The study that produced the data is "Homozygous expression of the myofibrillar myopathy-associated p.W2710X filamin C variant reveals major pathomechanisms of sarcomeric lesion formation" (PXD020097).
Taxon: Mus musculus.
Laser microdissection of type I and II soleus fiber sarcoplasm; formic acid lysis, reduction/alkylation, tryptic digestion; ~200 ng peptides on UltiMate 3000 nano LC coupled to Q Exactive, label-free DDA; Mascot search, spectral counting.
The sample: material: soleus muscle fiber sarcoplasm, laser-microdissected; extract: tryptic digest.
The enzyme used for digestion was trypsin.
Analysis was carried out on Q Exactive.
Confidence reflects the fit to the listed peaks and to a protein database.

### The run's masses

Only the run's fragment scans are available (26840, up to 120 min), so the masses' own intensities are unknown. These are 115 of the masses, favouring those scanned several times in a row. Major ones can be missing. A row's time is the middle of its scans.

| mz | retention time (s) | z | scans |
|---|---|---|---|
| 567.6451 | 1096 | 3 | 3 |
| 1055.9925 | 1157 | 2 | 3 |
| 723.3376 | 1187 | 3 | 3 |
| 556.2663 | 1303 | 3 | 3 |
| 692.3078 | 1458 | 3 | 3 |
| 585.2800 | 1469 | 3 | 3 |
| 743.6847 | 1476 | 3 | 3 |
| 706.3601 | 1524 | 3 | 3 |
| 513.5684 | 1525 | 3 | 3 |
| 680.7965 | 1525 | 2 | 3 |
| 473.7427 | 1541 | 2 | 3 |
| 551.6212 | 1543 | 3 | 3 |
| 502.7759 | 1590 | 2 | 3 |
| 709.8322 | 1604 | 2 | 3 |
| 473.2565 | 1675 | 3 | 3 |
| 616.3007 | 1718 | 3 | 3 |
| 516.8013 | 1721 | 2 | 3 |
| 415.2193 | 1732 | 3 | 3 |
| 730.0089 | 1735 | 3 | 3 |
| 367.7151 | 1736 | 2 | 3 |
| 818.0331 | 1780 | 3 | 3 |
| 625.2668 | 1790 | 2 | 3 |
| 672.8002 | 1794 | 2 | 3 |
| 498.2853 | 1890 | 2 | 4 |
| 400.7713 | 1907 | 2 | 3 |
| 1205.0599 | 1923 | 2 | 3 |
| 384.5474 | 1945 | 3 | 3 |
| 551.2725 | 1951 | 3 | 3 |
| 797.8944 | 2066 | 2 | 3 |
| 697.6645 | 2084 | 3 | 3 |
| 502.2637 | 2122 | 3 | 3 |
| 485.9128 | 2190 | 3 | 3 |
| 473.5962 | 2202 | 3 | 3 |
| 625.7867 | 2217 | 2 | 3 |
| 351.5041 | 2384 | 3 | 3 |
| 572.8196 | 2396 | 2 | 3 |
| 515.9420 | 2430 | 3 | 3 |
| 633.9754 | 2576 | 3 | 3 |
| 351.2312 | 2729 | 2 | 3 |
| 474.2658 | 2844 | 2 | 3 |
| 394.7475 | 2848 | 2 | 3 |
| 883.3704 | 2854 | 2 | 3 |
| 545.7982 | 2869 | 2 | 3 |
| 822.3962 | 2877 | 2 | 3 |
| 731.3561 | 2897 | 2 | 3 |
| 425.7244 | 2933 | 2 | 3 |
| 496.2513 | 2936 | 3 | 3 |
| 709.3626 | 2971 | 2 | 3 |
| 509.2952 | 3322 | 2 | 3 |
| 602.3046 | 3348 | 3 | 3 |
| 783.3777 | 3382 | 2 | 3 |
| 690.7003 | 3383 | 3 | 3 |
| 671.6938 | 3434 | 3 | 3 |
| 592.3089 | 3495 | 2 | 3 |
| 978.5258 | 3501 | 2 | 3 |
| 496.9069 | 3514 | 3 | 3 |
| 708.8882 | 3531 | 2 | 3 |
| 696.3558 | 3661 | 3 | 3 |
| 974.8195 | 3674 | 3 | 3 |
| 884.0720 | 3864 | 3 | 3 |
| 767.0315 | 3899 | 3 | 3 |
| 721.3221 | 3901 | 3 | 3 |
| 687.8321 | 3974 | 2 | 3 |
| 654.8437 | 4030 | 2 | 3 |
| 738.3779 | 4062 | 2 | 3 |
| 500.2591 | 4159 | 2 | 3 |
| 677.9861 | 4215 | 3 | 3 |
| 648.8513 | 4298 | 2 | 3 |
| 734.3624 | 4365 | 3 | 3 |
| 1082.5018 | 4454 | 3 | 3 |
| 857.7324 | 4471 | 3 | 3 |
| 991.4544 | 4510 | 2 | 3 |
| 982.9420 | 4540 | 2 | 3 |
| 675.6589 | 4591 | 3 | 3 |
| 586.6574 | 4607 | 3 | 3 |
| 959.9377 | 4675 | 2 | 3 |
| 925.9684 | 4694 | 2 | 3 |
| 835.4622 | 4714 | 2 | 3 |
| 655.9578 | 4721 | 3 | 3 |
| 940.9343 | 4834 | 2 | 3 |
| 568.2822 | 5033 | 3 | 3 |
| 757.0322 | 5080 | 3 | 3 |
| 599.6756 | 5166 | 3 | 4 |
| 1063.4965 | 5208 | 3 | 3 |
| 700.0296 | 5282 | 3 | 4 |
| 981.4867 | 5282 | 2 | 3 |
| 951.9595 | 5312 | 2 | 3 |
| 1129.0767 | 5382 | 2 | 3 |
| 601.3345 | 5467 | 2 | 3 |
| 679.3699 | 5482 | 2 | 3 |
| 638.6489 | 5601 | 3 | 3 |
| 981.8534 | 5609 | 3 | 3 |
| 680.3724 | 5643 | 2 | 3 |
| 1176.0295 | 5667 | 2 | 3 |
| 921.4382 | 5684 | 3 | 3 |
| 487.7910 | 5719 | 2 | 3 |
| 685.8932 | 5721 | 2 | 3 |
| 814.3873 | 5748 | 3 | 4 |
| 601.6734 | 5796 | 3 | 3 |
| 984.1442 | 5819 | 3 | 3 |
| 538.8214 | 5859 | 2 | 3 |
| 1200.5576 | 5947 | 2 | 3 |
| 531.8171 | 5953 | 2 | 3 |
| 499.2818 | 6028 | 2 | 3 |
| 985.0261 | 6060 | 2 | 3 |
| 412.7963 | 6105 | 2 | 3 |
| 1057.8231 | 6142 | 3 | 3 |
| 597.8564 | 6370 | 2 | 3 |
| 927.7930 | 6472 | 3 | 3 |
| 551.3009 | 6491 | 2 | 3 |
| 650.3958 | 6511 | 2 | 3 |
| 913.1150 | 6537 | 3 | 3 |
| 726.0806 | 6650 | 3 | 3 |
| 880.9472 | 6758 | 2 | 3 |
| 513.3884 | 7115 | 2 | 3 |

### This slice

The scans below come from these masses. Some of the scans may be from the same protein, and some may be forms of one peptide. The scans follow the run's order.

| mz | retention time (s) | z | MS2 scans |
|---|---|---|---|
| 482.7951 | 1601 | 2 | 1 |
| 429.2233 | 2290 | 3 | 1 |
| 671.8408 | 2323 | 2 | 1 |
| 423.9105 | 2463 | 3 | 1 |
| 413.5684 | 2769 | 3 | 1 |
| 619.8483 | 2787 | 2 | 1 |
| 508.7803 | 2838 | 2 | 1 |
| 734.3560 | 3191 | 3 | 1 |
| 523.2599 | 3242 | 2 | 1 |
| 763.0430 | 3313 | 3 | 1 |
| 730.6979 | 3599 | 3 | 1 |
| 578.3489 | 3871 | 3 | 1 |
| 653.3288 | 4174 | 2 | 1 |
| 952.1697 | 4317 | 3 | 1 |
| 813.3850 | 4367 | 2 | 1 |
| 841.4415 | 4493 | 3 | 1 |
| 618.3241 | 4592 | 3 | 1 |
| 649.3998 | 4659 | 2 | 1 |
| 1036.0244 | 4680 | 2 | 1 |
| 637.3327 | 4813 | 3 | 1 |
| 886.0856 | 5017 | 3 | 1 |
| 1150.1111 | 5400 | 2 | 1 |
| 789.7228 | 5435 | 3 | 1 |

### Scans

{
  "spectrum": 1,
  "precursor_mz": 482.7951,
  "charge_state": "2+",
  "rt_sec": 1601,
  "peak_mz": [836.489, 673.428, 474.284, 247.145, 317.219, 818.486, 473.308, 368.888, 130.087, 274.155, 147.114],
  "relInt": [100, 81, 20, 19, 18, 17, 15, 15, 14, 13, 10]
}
Labelled peaks:
mz,ion
130.087,y1-NH3
147.114,y1
274.155,b2-H2O
317.219,y3
473.308,y4
474.284,precursor-NH3++
673.428,y6
818.486,b7
836.489,y7
Call: KYTVK[Formyl]GLK (85%)

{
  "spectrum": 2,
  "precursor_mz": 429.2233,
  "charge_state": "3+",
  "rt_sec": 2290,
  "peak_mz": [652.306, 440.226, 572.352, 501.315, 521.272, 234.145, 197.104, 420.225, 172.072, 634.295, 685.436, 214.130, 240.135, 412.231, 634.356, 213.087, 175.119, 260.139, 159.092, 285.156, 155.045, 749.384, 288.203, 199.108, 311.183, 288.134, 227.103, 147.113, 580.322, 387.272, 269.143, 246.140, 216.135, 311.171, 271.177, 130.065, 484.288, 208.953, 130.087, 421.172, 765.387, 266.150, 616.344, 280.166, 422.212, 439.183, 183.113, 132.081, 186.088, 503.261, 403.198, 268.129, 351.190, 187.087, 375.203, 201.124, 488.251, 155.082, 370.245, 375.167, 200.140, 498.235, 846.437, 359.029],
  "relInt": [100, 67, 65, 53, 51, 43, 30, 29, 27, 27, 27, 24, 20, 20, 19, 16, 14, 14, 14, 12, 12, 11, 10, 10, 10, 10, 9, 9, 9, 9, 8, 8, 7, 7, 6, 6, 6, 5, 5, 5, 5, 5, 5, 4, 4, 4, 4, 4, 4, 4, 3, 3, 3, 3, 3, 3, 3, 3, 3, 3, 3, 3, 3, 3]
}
Labelled peaks:
mz,ion
130.087,y1-NH3
147.113,y1
159.092,imm W
197.104,b2-NH3
199.108,internal PE-CO
213.087,internal PD
214.130,b2
216.135,y2-H2O
227.103,internal PE
234.145,y2
260.139,b5-H2O++
269.143,b5++
288.134,internal TW
311.183,b3
375.167,internal TWS
403.198,y3-NH3
412.231,a4
420.225,y3
422.212,b4-H2O
439.183,internal PEPD
440.226,b4
488.251,internal ITWS
503.261,y4-H2O
521.272,y4
616.344,y5-H2O
634.295,b6-H2O
634.356,y5
652.306,b6
749.384,y6
765.387,b7
846.437,y7
Call: GRPEPDITWSK (99%)
Apparently also in the isolation window: GNLANVIR (2+), giving b2 172.072, y1 175.119, b3 285.156, y2 288.203, y3 387.272, y4 501.315, y5 572.352, y6 685.436

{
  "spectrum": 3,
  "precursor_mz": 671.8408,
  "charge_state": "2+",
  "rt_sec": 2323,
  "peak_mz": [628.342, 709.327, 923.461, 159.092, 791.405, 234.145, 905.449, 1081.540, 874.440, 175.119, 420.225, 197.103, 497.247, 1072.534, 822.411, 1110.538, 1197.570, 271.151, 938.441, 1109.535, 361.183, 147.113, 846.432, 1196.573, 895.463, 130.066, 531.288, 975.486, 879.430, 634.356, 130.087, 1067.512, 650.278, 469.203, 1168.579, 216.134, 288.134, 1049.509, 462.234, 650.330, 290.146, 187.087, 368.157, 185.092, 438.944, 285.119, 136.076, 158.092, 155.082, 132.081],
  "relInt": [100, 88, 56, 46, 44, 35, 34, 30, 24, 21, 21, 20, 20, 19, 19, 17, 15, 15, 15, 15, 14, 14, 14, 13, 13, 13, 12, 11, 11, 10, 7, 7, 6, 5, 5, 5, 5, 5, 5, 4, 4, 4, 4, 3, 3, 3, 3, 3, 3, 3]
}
Relative to scan 2, the neutral mass is about 57.02 Da heavier. Recurring here: scan 2's y1, y2, y3, y5 and y7. Shifted by that mass: scan 2's b2 to 271.151, b4 to 497.247, b6 to 709.327, b7 to 822.411.
Labelled peaks:
mz,ion
130.087,y1-NH3
147.113,y1
159.092,imm W
216.134,y2-H2O
234.145,y2
271.151,b2
288.134,internal TW
420.225,y3
462.234,b8++
497.247,b4
634.356,y5
709.327,b6
822.411,b7
846.432,y7
895.463,a8
905.449,b8-H2O
923.461,b8
975.486,y8
1072.534,y9
1081.540,a9
1109.535,b9
1110.538,b9 isotope
1168.579,a10
1196.573,b10
1197.570,b10 isotope
Call: [Carbamidomethyl]-GRPEPDITWSK (60%)

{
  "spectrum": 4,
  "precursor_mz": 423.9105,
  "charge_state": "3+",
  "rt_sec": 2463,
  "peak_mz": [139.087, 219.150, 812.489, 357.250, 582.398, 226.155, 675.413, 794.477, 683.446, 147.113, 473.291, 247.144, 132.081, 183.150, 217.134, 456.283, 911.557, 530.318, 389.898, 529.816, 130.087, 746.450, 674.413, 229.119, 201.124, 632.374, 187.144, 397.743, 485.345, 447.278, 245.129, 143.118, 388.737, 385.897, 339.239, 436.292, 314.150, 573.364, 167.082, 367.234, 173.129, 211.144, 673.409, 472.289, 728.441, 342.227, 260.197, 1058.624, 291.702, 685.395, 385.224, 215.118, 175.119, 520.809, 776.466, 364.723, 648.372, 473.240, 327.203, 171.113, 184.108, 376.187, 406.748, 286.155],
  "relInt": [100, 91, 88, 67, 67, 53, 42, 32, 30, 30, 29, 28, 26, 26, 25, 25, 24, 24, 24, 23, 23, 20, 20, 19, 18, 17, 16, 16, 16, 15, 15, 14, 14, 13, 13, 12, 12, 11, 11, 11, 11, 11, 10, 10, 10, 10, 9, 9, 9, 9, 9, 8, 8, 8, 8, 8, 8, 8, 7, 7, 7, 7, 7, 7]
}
Labelled peaks:
mz,ion
130.087,y1-NH3
147.113,y1
184.108,a2
260.197,y2
291.702,y5++
327.203,internal TPK
339.239,y3-H2O
342.227,y6++
357.250,y3
376.187,internal FVE
385.897,y10+++
397.743,y7-H2O++
406.748,y7++
436.292,internal PKPI
447.278,y8-H2O++
456.283,y8++
473.240,internal PFVE
485.345,y4
520.809,y9-H2O++
529.816,y9++
530.318,y9++ isotope
582.398,y5
683.446,y6
794.477,y7-H2O
812.489,y7
911.557,y8
1058.624,y9
Call: [Carbamidomethyl]-GPFVETPKPIK (75%)

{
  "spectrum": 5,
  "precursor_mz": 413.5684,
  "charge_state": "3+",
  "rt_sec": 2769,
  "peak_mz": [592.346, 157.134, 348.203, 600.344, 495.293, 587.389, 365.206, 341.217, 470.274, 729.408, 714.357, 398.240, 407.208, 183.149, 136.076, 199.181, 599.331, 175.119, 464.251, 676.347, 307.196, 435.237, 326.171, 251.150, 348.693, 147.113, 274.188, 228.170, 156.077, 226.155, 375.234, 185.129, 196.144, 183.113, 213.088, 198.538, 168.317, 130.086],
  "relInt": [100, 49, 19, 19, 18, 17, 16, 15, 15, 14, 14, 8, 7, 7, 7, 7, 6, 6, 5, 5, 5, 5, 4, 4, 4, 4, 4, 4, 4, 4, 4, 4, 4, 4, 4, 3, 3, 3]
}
Labelled peaks:
mz,ion
130.086,y1-NH3
147.113,y1
157.134,a2
185.129,b2
213.088,internal DP
226.155,y2-H2O
251.150,internal LH
326.171,internal LDP
341.217,y3
348.203,internal PLH
365.206,y7++
398.240,y4
470.274,y9++
495.293,y5
592.346,y6
599.331,internal PLHPPG
729.408,y7
Call: ALDPLHPPGPPK (99%)

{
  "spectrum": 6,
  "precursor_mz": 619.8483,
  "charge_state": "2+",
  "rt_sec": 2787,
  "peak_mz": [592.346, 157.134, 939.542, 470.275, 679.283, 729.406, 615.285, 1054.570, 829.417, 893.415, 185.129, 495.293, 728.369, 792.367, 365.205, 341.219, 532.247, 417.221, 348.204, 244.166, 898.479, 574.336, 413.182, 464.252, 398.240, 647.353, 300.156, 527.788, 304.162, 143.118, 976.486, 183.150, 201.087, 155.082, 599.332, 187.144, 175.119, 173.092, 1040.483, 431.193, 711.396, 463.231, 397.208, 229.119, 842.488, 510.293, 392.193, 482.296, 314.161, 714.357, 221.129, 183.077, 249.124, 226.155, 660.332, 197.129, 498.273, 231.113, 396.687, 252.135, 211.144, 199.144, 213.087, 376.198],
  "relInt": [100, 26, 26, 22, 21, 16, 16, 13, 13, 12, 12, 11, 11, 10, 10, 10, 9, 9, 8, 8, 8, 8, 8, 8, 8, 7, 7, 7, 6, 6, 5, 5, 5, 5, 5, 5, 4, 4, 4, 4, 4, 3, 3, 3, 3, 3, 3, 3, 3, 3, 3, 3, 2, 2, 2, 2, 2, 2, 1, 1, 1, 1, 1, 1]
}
The same neutral mass as scan 5, at another charge and at about the same time. The peaks in common include that scan's b2, y3, y4, y5, y6, y7, y7++ and y9++.
Labelled peaks:
mz,ion
155.082,internal PG
157.134,a2
183.150,internal PL-CO
185.129,b2
211.144,internal PL
213.087,internal DP
226.155,y2-H2O
229.119,internal LD
244.166,y2
252.135,internal PPG
300.156,b3
341.219,y3
348.204,internal PLH
365.205,y7++
397.208,b4
398.240,y4
463.231,internal DPLH
470.275,y9++
482.296,a5
495.293,y5
498.273,b10++
510.293,b5
527.788,y10++
592.346,y6
599.332,internal PLHPPG
647.353,b6
729.406,y7
842.488,y8
898.479,b9
939.542,y9
1054.570,y10
Call: ALDPLHPPGPPK (99%)
Apparently also in the isolation window: EAFTIM[Oxidation]DQNR (2+), giving y1 175.119, b2 201.087, y3 417.221, y4 532.247, y5 679.283, y6 792.367, y7 893.415, y8 1040.483

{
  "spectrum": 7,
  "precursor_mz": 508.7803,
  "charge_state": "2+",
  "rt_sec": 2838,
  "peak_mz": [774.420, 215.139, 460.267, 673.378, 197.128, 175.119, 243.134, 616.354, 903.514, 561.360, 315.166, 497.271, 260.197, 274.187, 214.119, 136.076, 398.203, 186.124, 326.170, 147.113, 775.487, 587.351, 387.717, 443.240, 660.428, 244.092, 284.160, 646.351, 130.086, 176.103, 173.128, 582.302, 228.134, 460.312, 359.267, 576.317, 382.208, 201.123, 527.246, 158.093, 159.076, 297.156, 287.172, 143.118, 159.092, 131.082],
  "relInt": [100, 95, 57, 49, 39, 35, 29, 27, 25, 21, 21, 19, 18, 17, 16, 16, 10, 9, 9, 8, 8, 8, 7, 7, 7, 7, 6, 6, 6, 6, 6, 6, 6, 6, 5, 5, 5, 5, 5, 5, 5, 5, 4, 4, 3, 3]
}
Labelled peaks:
mz,ion
131.082,internal TG-CO
158.093,y1-NH3
159.076,internal TG
159.092,imm W
175.119,y1
186.124,internal GK[Formyl]-CO
214.119,internal GK[Formyl]
215.139,a2
243.134,b2
274.187,y2
297.156,internal TGK[Formyl]-H2O
315.166,internal TGK[Formyl]
326.170,b3-H2O
387.717,y6++
443.240,y3-NH3
460.267,y3
616.354,y4
673.378,y5
774.420,y6
Call: EITGK[Formyl]WVR (90%)

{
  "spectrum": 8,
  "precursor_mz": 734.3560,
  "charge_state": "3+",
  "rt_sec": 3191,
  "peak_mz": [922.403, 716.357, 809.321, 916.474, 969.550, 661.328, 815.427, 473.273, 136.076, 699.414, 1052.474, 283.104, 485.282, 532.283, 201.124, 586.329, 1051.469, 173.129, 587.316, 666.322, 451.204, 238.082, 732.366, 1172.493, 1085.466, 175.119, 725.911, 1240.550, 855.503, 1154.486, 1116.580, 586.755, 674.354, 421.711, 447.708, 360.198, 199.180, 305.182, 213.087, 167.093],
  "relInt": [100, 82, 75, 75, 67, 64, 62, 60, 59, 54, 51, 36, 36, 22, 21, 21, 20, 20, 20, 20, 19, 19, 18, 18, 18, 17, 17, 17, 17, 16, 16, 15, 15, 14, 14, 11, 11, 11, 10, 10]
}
Labelled peaks:
mz,ion
136.076,imm Y
173.129,internal SL-CO
201.124,internal SL
305.182,y3
451.204,b4
473.273,y5
586.755,b11++
587.316,y6
716.357,y7
809.321,b8
815.427,y8
916.474,y9
922.403,b9
1085.466,b10
1154.486,b11-H2O
1172.493,b11
Call: NAAH[Carbamidomethyl]EDGGIYSLTVENPAGTK (55%); else [Carbamidomethyl]-NAAHEDGGIYSLTVENPAGTK (10%)

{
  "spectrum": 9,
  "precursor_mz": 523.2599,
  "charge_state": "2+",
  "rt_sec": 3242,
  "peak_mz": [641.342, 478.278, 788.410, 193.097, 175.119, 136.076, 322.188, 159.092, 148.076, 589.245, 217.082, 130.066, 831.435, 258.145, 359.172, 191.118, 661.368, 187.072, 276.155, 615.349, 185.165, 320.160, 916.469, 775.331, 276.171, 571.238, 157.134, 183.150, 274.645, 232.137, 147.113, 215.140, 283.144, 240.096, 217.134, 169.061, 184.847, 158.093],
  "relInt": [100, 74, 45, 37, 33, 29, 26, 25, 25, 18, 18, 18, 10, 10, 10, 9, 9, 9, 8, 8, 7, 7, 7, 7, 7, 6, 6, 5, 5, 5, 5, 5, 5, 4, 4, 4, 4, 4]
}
Labelled peaks:
mz,ion
136.076,imm Y
158.093,y1-NH3
169.061,b2-H2O
175.119,y1
187.072,b2
240.096,b3-H2O
320.160,internal YK[Formyl]
322.188,y2
478.278,y3
641.342,y4
788.410,y5
916.469,y7
Call: EGAFYK[Formyl]FR (90%)

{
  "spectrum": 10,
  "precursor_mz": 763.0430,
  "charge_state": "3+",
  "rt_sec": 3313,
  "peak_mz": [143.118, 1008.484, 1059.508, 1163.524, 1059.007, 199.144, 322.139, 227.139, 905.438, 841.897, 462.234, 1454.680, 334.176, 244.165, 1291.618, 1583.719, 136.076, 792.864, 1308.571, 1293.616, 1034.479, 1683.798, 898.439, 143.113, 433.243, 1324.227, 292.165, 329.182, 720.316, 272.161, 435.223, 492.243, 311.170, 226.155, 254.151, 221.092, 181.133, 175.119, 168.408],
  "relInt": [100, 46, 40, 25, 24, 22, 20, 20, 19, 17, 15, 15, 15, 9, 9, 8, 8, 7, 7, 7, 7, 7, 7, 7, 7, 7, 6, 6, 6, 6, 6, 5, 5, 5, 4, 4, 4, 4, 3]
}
Labelled peaks:
mz,ion
136.076,imm Y
143.118,a1
221.092,internal GY
244.165,a2
254.151,b2-H2O
272.161,b2
292.165,internal YK
311.170,b3-H2O
322.139,internal TGY
329.182,b3
334.176,internal GYI
433.243,internal GYIV
435.223,internal TGYI
462.234,y3
492.243,b4
720.316,y5
841.897,y13++
898.439,y14++
905.438,y7
1008.484,y16++
1034.479,y8
1059.007,y17++
1059.508,y17++ isotope
1163.524,y9
1291.618,y10
1454.680,y11
1583.719,y12
Call: [Carbamidomethyl]-ITGYIVEYKEEGKEEWEK (80%)

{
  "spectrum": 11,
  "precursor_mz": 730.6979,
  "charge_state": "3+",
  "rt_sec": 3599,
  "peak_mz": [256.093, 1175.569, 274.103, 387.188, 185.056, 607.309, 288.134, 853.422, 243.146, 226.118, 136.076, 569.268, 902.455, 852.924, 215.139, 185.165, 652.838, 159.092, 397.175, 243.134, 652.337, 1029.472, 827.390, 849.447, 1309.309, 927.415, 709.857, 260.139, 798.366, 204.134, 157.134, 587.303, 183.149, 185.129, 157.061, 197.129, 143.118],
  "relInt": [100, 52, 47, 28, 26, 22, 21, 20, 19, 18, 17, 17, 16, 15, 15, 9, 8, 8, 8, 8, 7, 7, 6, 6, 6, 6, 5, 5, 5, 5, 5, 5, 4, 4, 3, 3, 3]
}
Labelled peaks:
mz,ion
136.076,imm Y
157.134,internal AL-CO
159.092,imm W
185.056,b2-H2O
185.129,internal AL
197.129,internal IT-H2O
215.139,internal IT
243.146,internal NK
256.093,b3-H2O
260.139,internal TW-CO
274.103,b3
288.134,internal TW
387.188,b4
397.175,y3
569.268,internal PNDGGK
587.303,b6
607.309,y5
652.337,y12++
652.838,y12++ isotope
849.447,y8
852.924,y15++
853.422,y15++ isotope
902.455,y16++
1175.569,y11
Call: DSALVTWNKPNDGGKPITNY (90%)

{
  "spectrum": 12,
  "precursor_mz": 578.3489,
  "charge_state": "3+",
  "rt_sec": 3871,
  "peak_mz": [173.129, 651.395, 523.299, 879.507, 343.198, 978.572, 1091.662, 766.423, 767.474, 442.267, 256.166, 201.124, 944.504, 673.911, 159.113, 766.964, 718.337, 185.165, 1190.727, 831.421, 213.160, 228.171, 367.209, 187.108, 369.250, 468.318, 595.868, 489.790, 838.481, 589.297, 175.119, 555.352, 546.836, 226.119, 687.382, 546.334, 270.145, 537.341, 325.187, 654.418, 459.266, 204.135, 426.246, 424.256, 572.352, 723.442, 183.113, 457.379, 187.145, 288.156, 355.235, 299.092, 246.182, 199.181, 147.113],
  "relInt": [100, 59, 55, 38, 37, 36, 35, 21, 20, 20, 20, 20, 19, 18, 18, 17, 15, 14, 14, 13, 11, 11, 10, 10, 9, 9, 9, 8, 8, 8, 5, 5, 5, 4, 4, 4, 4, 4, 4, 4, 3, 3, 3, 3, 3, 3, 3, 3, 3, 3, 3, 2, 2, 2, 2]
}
Labelled peaks:
mz,ion
159.113,internal VS-CO
173.129,a2
175.119,y1
183.113,b2-H2O
185.165,internal VL-CO
187.108,internal VS
201.124,b2
213.160,internal VL
228.171,internal VK[Formyl]-CO
256.166,internal VK[Formyl]
270.145,b3-H2O
288.156,b3
325.187,internal SVK[Formyl]-H2O
343.198,internal SVK[Formyl]
355.235,internal VK[Formyl]V
369.250,internal K[Formyl]VL
426.246,y4
442.267,internal VSVK[Formyl]
468.318,internal VK[Formyl]VL
489.790,y9++
523.299,y5
546.334,y10++
546.836,y10++ isotope
572.352,precursor-H2O+++
595.868,y11++
651.395,y6
673.911,y12++
723.442,y13++
766.423,y7
766.964,y14++
879.507,y8
978.572,y9
1091.662,y10
1190.727,y11
Call: TVSVK[Formyl]VLVLDKPGPPR (90%)

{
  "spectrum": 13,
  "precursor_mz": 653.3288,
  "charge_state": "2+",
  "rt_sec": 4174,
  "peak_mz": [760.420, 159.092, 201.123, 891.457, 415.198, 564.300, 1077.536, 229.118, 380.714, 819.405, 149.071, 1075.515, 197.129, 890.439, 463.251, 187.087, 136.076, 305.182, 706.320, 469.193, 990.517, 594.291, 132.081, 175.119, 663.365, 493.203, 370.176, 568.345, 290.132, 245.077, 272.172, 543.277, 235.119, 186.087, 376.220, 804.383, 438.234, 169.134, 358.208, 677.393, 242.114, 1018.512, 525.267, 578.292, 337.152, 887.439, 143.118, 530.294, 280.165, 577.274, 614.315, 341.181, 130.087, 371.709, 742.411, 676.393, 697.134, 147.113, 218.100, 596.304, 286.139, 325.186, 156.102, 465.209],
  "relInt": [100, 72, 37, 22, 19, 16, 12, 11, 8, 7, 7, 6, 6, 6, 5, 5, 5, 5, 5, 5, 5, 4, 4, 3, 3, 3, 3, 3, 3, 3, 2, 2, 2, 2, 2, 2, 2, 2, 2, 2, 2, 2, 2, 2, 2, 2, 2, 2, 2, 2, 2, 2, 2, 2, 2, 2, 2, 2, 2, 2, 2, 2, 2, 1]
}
Labelled peaks:
mz,ion
130.087,y1-NH3
147.113,y1
159.092,imm W
169.134,internal PV-CO
197.129,internal PV
201.123,a2
229.118,b2
305.182,y3
358.208,y4-H2O
371.709,y8-H2O++
376.220,y4
380.714,y8++
415.198,b3
463.251,y5
543.277,internal PVTSAS
564.300,y6
663.365,y7
742.411,y8-H2O
760.420,y8
891.457,y9
1077.536,y10
Call: DIWMPVTSASAK (99%)

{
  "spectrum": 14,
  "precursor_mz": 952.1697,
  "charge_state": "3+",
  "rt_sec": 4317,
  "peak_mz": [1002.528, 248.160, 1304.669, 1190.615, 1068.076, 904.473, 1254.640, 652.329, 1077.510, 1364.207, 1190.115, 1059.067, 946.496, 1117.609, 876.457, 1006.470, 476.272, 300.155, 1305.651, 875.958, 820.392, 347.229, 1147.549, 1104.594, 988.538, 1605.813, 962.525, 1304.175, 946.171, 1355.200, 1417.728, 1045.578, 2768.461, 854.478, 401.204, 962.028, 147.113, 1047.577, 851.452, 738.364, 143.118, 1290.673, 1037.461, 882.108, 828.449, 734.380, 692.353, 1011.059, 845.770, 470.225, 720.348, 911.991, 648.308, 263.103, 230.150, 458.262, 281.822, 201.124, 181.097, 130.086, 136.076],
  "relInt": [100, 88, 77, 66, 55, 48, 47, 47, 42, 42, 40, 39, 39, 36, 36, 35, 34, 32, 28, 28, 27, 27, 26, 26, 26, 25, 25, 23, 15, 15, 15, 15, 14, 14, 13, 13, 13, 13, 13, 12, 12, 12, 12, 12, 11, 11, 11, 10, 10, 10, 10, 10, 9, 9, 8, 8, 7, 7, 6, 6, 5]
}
Labelled peaks:
mz,ion
130.086,y1-NH3
147.113,y1
201.124,internal VT
230.150,y2-H2O
248.160,y2
263.103,internal FD
347.229,y3
458.262,y4-H2O
476.272,y4
652.329,b11++
692.353,b12-NH3++
720.348,b6
738.364,y6
851.452,y7
854.478,y16++
875.958,b16++
876.457,b16++ isotope
904.473,b17++
911.991,y17++
946.171,precursor-H2O+++
946.496,precursor-NH3+++
1002.528,b19++
1011.059,y19++
1047.577,y9
1059.067,b20++
1068.076,y20++
1104.594,y10
1117.609,y21++
1147.549,b10
1190.115,b22++
1190.615,b22++ isotope
1254.640,b23++
1304.175,b24++
1355.200,y25-NH3++
Call: KGFC[Carbamidomethyl]QVNVVDRPGPPVGPVIFDEVTK (99%)

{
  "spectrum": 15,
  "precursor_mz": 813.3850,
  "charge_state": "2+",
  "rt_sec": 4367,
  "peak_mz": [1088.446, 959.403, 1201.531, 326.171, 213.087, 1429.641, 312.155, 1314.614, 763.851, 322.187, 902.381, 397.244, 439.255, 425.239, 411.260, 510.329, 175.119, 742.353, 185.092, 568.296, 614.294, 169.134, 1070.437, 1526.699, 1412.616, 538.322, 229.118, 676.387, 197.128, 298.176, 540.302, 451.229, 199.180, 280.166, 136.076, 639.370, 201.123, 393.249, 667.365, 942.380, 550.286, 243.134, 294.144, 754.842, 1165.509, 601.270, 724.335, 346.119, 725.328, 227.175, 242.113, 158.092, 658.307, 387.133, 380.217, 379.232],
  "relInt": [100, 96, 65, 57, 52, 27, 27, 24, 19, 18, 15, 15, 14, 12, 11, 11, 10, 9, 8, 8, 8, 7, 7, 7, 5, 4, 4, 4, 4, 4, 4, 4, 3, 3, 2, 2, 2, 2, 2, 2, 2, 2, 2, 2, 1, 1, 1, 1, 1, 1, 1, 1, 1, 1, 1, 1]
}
Labelled peaks:
mz,ion
136.076,imm Y
158.092,y1-NH3
169.134,a2
175.119,y1
185.092,internal PD-CO
197.128,b2
199.180,internal LL-CO
201.123,internal DL-CO
213.087,internal PD
227.175,internal LL
229.118,internal DL
243.134,internal LE
294.144,b3-H2O
312.155,b3
322.187,y2
326.171,internal PDL
346.119,internal GC[Carbamidomethyl]Q
397.244,a4
425.239,b4
439.255,internal PDLL
451.229,y3
510.329,a5
538.322,b5
568.296,internal PDLLE
601.270,y9++
614.294,y4
639.370,a6
667.365,b6
724.335,y5-H2O
725.328,y5-NH3
742.353,y5
754.842,y12-H2O++
763.851,y12++
902.381,y6
942.380,y7-NH3
959.403,y7
1070.437,y8-H2O
1088.446,y8
1201.531,y9
1314.614,y10
1412.616,y11-NH3
1429.641,y11
1526.699,y12
Call: VPDLLEGC[Carbamidomethyl]QYEFR (99%)

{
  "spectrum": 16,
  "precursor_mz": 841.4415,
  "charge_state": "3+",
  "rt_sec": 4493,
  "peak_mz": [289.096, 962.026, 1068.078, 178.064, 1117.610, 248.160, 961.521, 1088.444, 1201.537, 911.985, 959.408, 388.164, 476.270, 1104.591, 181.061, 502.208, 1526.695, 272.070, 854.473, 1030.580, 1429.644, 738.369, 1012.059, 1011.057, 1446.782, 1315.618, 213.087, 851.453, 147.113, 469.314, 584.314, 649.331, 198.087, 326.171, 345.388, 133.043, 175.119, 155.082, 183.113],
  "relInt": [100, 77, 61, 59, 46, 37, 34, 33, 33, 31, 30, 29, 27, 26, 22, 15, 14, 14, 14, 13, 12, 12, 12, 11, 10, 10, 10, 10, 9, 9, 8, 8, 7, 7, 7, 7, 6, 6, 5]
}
Against scan 14, the neutral mass is about 332.18 Da lighter. The peaks in common include scan 14's y6, y7, y10, y16++, y17++, y19++, y20++ and y21++. Moved by the same mass: that scan's b6 to 388.164 (b3 here).
Labelled peaks:
mz,ion
133.043,a1
147.113,y1
155.082,internal PG
248.160,y2
272.070,b2-NH3
289.096,b2
388.164,b3
476.270,y4
502.208,b4
738.369,y6
851.453,y7
854.473,y16++
911.985,y17++
961.521,y18++
1011.057,y19++
1068.078,y20++
1104.591,y10
1117.610,y21++
Call: C[Carbamidomethyl]QVNVVDRPGPPVGPVIFDEVTK (99%)

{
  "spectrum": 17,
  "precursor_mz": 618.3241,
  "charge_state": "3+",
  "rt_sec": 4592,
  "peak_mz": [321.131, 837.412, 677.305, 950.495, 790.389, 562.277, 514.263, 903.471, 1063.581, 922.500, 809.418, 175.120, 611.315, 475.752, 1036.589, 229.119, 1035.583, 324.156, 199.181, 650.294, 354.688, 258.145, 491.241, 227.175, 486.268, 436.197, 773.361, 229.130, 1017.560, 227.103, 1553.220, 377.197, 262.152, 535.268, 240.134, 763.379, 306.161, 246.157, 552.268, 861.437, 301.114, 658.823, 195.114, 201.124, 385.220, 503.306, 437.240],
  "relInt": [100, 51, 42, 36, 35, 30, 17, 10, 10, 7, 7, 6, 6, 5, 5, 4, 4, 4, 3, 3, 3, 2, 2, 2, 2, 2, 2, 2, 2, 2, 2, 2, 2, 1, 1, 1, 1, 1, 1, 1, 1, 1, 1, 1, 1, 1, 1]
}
Labelled peaks:
mz,ion
175.120,y1
195.114,internal PP
199.181,internal LI-CO
201.124,internal LD-CO
227.103,internal EP
227.175,internal LI
229.119,internal LD
229.130,y2-NH3
246.157,y2
301.114,internal DAN
306.161,b5++
324.156,internal EPP
354.688,b6++
377.197,y3
385.220,b3
437.240,internal LEPP
475.752,b8++
486.268,a4
491.241,y4
514.263,b4
562.277,y5
611.315,b5
677.305,y6
773.361,y7-NH3
790.389,y7
809.418,a7
837.412,b7
903.471,y8
922.500,a8
950.495,b8
1035.583,a9
1036.589,a9 isotope
1063.581,b9
Call: DRLEPPELILDANMAR (99%)

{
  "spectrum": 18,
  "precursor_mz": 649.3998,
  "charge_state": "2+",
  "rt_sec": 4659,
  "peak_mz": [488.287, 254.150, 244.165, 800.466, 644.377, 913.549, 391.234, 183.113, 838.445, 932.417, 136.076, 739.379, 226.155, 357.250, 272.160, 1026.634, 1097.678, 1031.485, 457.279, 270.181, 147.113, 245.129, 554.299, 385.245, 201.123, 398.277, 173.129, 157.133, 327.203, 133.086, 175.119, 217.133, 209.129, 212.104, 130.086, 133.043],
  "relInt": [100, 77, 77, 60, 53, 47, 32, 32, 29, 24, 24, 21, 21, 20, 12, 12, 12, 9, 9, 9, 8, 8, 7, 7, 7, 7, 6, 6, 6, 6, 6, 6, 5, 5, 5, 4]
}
Labelled peaks:
mz,ion
130.086,y1-NH3
147.113,y1
173.129,a2
183.113,b2-H2O
201.123,b2
217.133,internal PF-CO
226.155,y2-H2O
244.165,y2
245.129,internal PF
254.150,b3-H2O
270.181,internal IK[Formyl]
272.160,b3
327.203,internal IK[Formyl]G
357.250,a4
385.245,b4
391.234,y3
457.279,y8++
488.287,y4
644.377,y6
800.466,y7
913.549,y8
1026.634,y9
1097.678,y10
Call: LSAIIK[Formyl]GVPFPK (90%)

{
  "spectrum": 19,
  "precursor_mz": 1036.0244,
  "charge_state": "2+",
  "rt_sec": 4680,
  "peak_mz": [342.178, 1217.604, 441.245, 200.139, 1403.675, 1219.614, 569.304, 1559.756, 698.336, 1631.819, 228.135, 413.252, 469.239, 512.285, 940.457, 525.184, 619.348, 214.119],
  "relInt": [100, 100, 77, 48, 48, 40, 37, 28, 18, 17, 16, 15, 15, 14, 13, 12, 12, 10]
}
Labelled peaks:
mz,ion
200.139,a2
214.119,internal VN
228.135,b2
342.178,b3
413.252,a4
441.245,b4
512.285,b5
569.304,b6
619.348,y5
1217.604,y11
1403.675,y13
1559.756,y15
Call: [Carbamidomethyl]-AVNVAGVGEPGEVTDVIEMK (40%)

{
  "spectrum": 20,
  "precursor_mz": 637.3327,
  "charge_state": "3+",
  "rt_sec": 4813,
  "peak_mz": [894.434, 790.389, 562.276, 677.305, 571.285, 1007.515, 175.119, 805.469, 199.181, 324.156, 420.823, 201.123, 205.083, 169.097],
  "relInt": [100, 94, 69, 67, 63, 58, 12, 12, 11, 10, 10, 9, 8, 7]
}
Labelled peaks:
mz,ion
175.119,y1
324.156,internal EPP
562.276,y5
571.285,b4
677.305,y6
790.389,y7
894.434,b7
1007.515,b8
Call: [Carbamidomethyl]-DRLEPPELILDANMAR (30%)

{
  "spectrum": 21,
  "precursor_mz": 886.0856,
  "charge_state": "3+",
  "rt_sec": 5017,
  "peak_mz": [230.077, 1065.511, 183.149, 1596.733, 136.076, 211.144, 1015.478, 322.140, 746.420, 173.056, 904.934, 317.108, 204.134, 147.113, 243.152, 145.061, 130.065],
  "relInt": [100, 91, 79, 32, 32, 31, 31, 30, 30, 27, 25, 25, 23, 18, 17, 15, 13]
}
Labelled peaks:
mz,ion
136.076,imm Y
145.061,a2
147.113,y1
173.056,b2
183.149,internal PI-CO
211.144,internal PI
230.077,b3
317.108,b4
322.140,internal TGY
746.420,y5
904.934,y14++
1065.511,y17++
1596.733,y12
Call: DGGSPITGYLVEYQEEGDK[Carbamidomethyl]DWIK (15%); else DGGSPITGYLVEYQEEGDKD[Carbamidomethyl]WIK (10%)

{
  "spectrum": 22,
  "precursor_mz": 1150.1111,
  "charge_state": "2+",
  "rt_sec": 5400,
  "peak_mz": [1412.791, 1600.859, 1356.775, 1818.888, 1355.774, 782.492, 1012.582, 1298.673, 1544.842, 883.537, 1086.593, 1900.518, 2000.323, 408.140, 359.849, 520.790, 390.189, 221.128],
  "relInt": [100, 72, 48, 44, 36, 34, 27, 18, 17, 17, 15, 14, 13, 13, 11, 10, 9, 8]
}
Labelled peaks:
mz,ion
782.492,y7
883.537,y8
1012.582,y9
1355.774,y12
1356.775,y12 isotope
1412.791,y13
1600.859,y15
Call: IAAENSIGMGPFVETPNALVIR (90%)

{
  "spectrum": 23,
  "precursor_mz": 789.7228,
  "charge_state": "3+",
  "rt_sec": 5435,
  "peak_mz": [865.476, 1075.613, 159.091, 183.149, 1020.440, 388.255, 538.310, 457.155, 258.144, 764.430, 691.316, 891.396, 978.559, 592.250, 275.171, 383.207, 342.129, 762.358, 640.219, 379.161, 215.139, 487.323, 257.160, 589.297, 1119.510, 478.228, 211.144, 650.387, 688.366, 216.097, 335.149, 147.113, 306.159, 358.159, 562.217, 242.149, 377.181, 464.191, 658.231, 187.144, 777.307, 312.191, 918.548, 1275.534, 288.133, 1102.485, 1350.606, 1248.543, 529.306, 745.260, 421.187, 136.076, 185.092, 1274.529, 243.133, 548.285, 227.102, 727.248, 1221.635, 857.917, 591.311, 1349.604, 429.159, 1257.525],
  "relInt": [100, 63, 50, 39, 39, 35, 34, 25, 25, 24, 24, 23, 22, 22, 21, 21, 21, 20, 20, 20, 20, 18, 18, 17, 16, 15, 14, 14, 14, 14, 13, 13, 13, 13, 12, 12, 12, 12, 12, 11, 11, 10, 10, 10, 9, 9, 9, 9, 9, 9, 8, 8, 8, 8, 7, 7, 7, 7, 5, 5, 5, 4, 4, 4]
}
Labelled peaks:
mz,ion
136.076,imm Y
147.113,y1
159.091,imm W
183.149,internal PI-CO
185.092,internal SP
187.144,a2
211.144,internal PI
215.139,b2
216.097,internal TN
227.102,internal PE
242.149,internal IQ
257.160,y2-H2O
258.144,y2-NH3
275.171,y2
288.133,internal TW
312.191,internal PIT
342.129,internal PED
377.181,internal NYV
379.161,internal TNY
383.207,b3-H2O
388.255,y3
421.187,internal WFS
429.159,internal SPED
457.155,internal PEDD
478.228,internal TNYV
487.323,y4
529.306,y9-H2O++
538.310,y9++
548.285,b4
589.297,internal PITNY
650.387,y5
688.366,internal PITNYV
764.430,y6
857.917,y16-H2O++
865.476,y7
978.559,y8
1075.613,y9
1274.529,b12-H2O
1275.534,b12-H2O isotope
Call: LTWFSPEDDGGSPITNYVIQK (99%)
Apparently also in the isolation window: M[Oxidation]DADLSQLQTEVEEAVQEC[Carbamidomethyl]R (3+), giving y2 335.149, y3 464.191, b5 562.217, y4 592.250, y5 691.316, y6 762.358, b7 777.307, y7 891.396, y8 1020.440, y9 1119.510, b11 1248.543, y11 1349.604

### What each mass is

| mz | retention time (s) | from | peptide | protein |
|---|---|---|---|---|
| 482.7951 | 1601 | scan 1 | KYTVK[Formyl]GLK | Ttn |
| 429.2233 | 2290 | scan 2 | GRPEPDITWSK | Ttn |
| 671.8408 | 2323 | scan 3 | [Carbamidomethyl]-GRPEPDITWSK (uncertain) | Ttn, if the peptide is right |
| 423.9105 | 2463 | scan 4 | [Carbamidomethyl]-GPFVETPKPIK (uncertain) | Ttn, if the peptide is right |
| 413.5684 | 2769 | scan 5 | ALDPLHPPGPPK | Ttn |
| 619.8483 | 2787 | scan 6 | ALDPLHPPGPPK | Ttn |
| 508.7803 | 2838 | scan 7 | EITGK[Formyl]WVR | Ttn |
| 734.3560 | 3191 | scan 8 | NAAH[Carbamidomethyl]EDGGIYSLTVENPAGTK (uncertain) | Ttn, if the peptide is right |
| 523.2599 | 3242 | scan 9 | EGAFYK[Formyl]FR | Ttn |
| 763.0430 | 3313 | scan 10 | [Carbamidomethyl]-ITGYIVEYKEEGKEEWEK (uncertain) | Ttn, if the peptide is right |
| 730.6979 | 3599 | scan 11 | DSALVTWNKPNDGGKPITNY | Ttn |
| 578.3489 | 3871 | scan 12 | TVSVK[Formyl]VLVLDKPGPPR | Ttn |
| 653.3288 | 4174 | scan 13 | DIWMPVTSASAK | Ttn |
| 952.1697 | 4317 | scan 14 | KGFC[Carbamidomethyl]QVNVVDRPGPPVGPVIFDEVTK | Ttn |
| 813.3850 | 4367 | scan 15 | VPDLLEGC[Carbamidomethyl]QYEFR | Ttn |
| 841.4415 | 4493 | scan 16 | C[Carbamidomethyl]QVNVVDRPGPPVGPVIFDEVTK | Ttn |
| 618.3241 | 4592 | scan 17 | DRLEPPELILDANMAR | Ttn |
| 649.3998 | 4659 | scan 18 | LSAIIK[Formyl]GVPFPK | Ttn |
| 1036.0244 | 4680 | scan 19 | [Carbamidomethyl]-AVNVAGVGEPGEVTDVIEMK (only a guess) | Ttn, if the peptide is right |
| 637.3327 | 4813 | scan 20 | [Carbamidomethyl]-DRLEPPELILDANMAR (only a guess) | Ttn, if the peptide is right |
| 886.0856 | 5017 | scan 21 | DGGSPITGYLVEYQEEGDK[Carbamidomethyl]DWIK (only a guess) | Ttn, if the peptide is right |
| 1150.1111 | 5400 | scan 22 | IAAENSIGMGPFVETPNALVIR | Ttn |
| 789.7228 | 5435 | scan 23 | LTWFSPEDDGGSPITNYVIQK | Ttn |

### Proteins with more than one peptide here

- Scans 1, 2, 5, 6, 7, 9, 11, 12, 13, 14, 15, 16, 17, 18, 22 and 23: 15 peptides of Titin (Ttn, A2ASS6). These scans cover residues 18276-18283, 18424-18444, 18479-18500, 18564-18571, 18690-18715, 18746-18757, 18815-18834, 18862-18874, 19000-19015, 19027-19038, 19088-19103, 19192-19203, 19533-19540 and 19723-19733 of its 35213 residues. Scans 3, 4, 8, 10, 19, 20 and 21 may belong here too.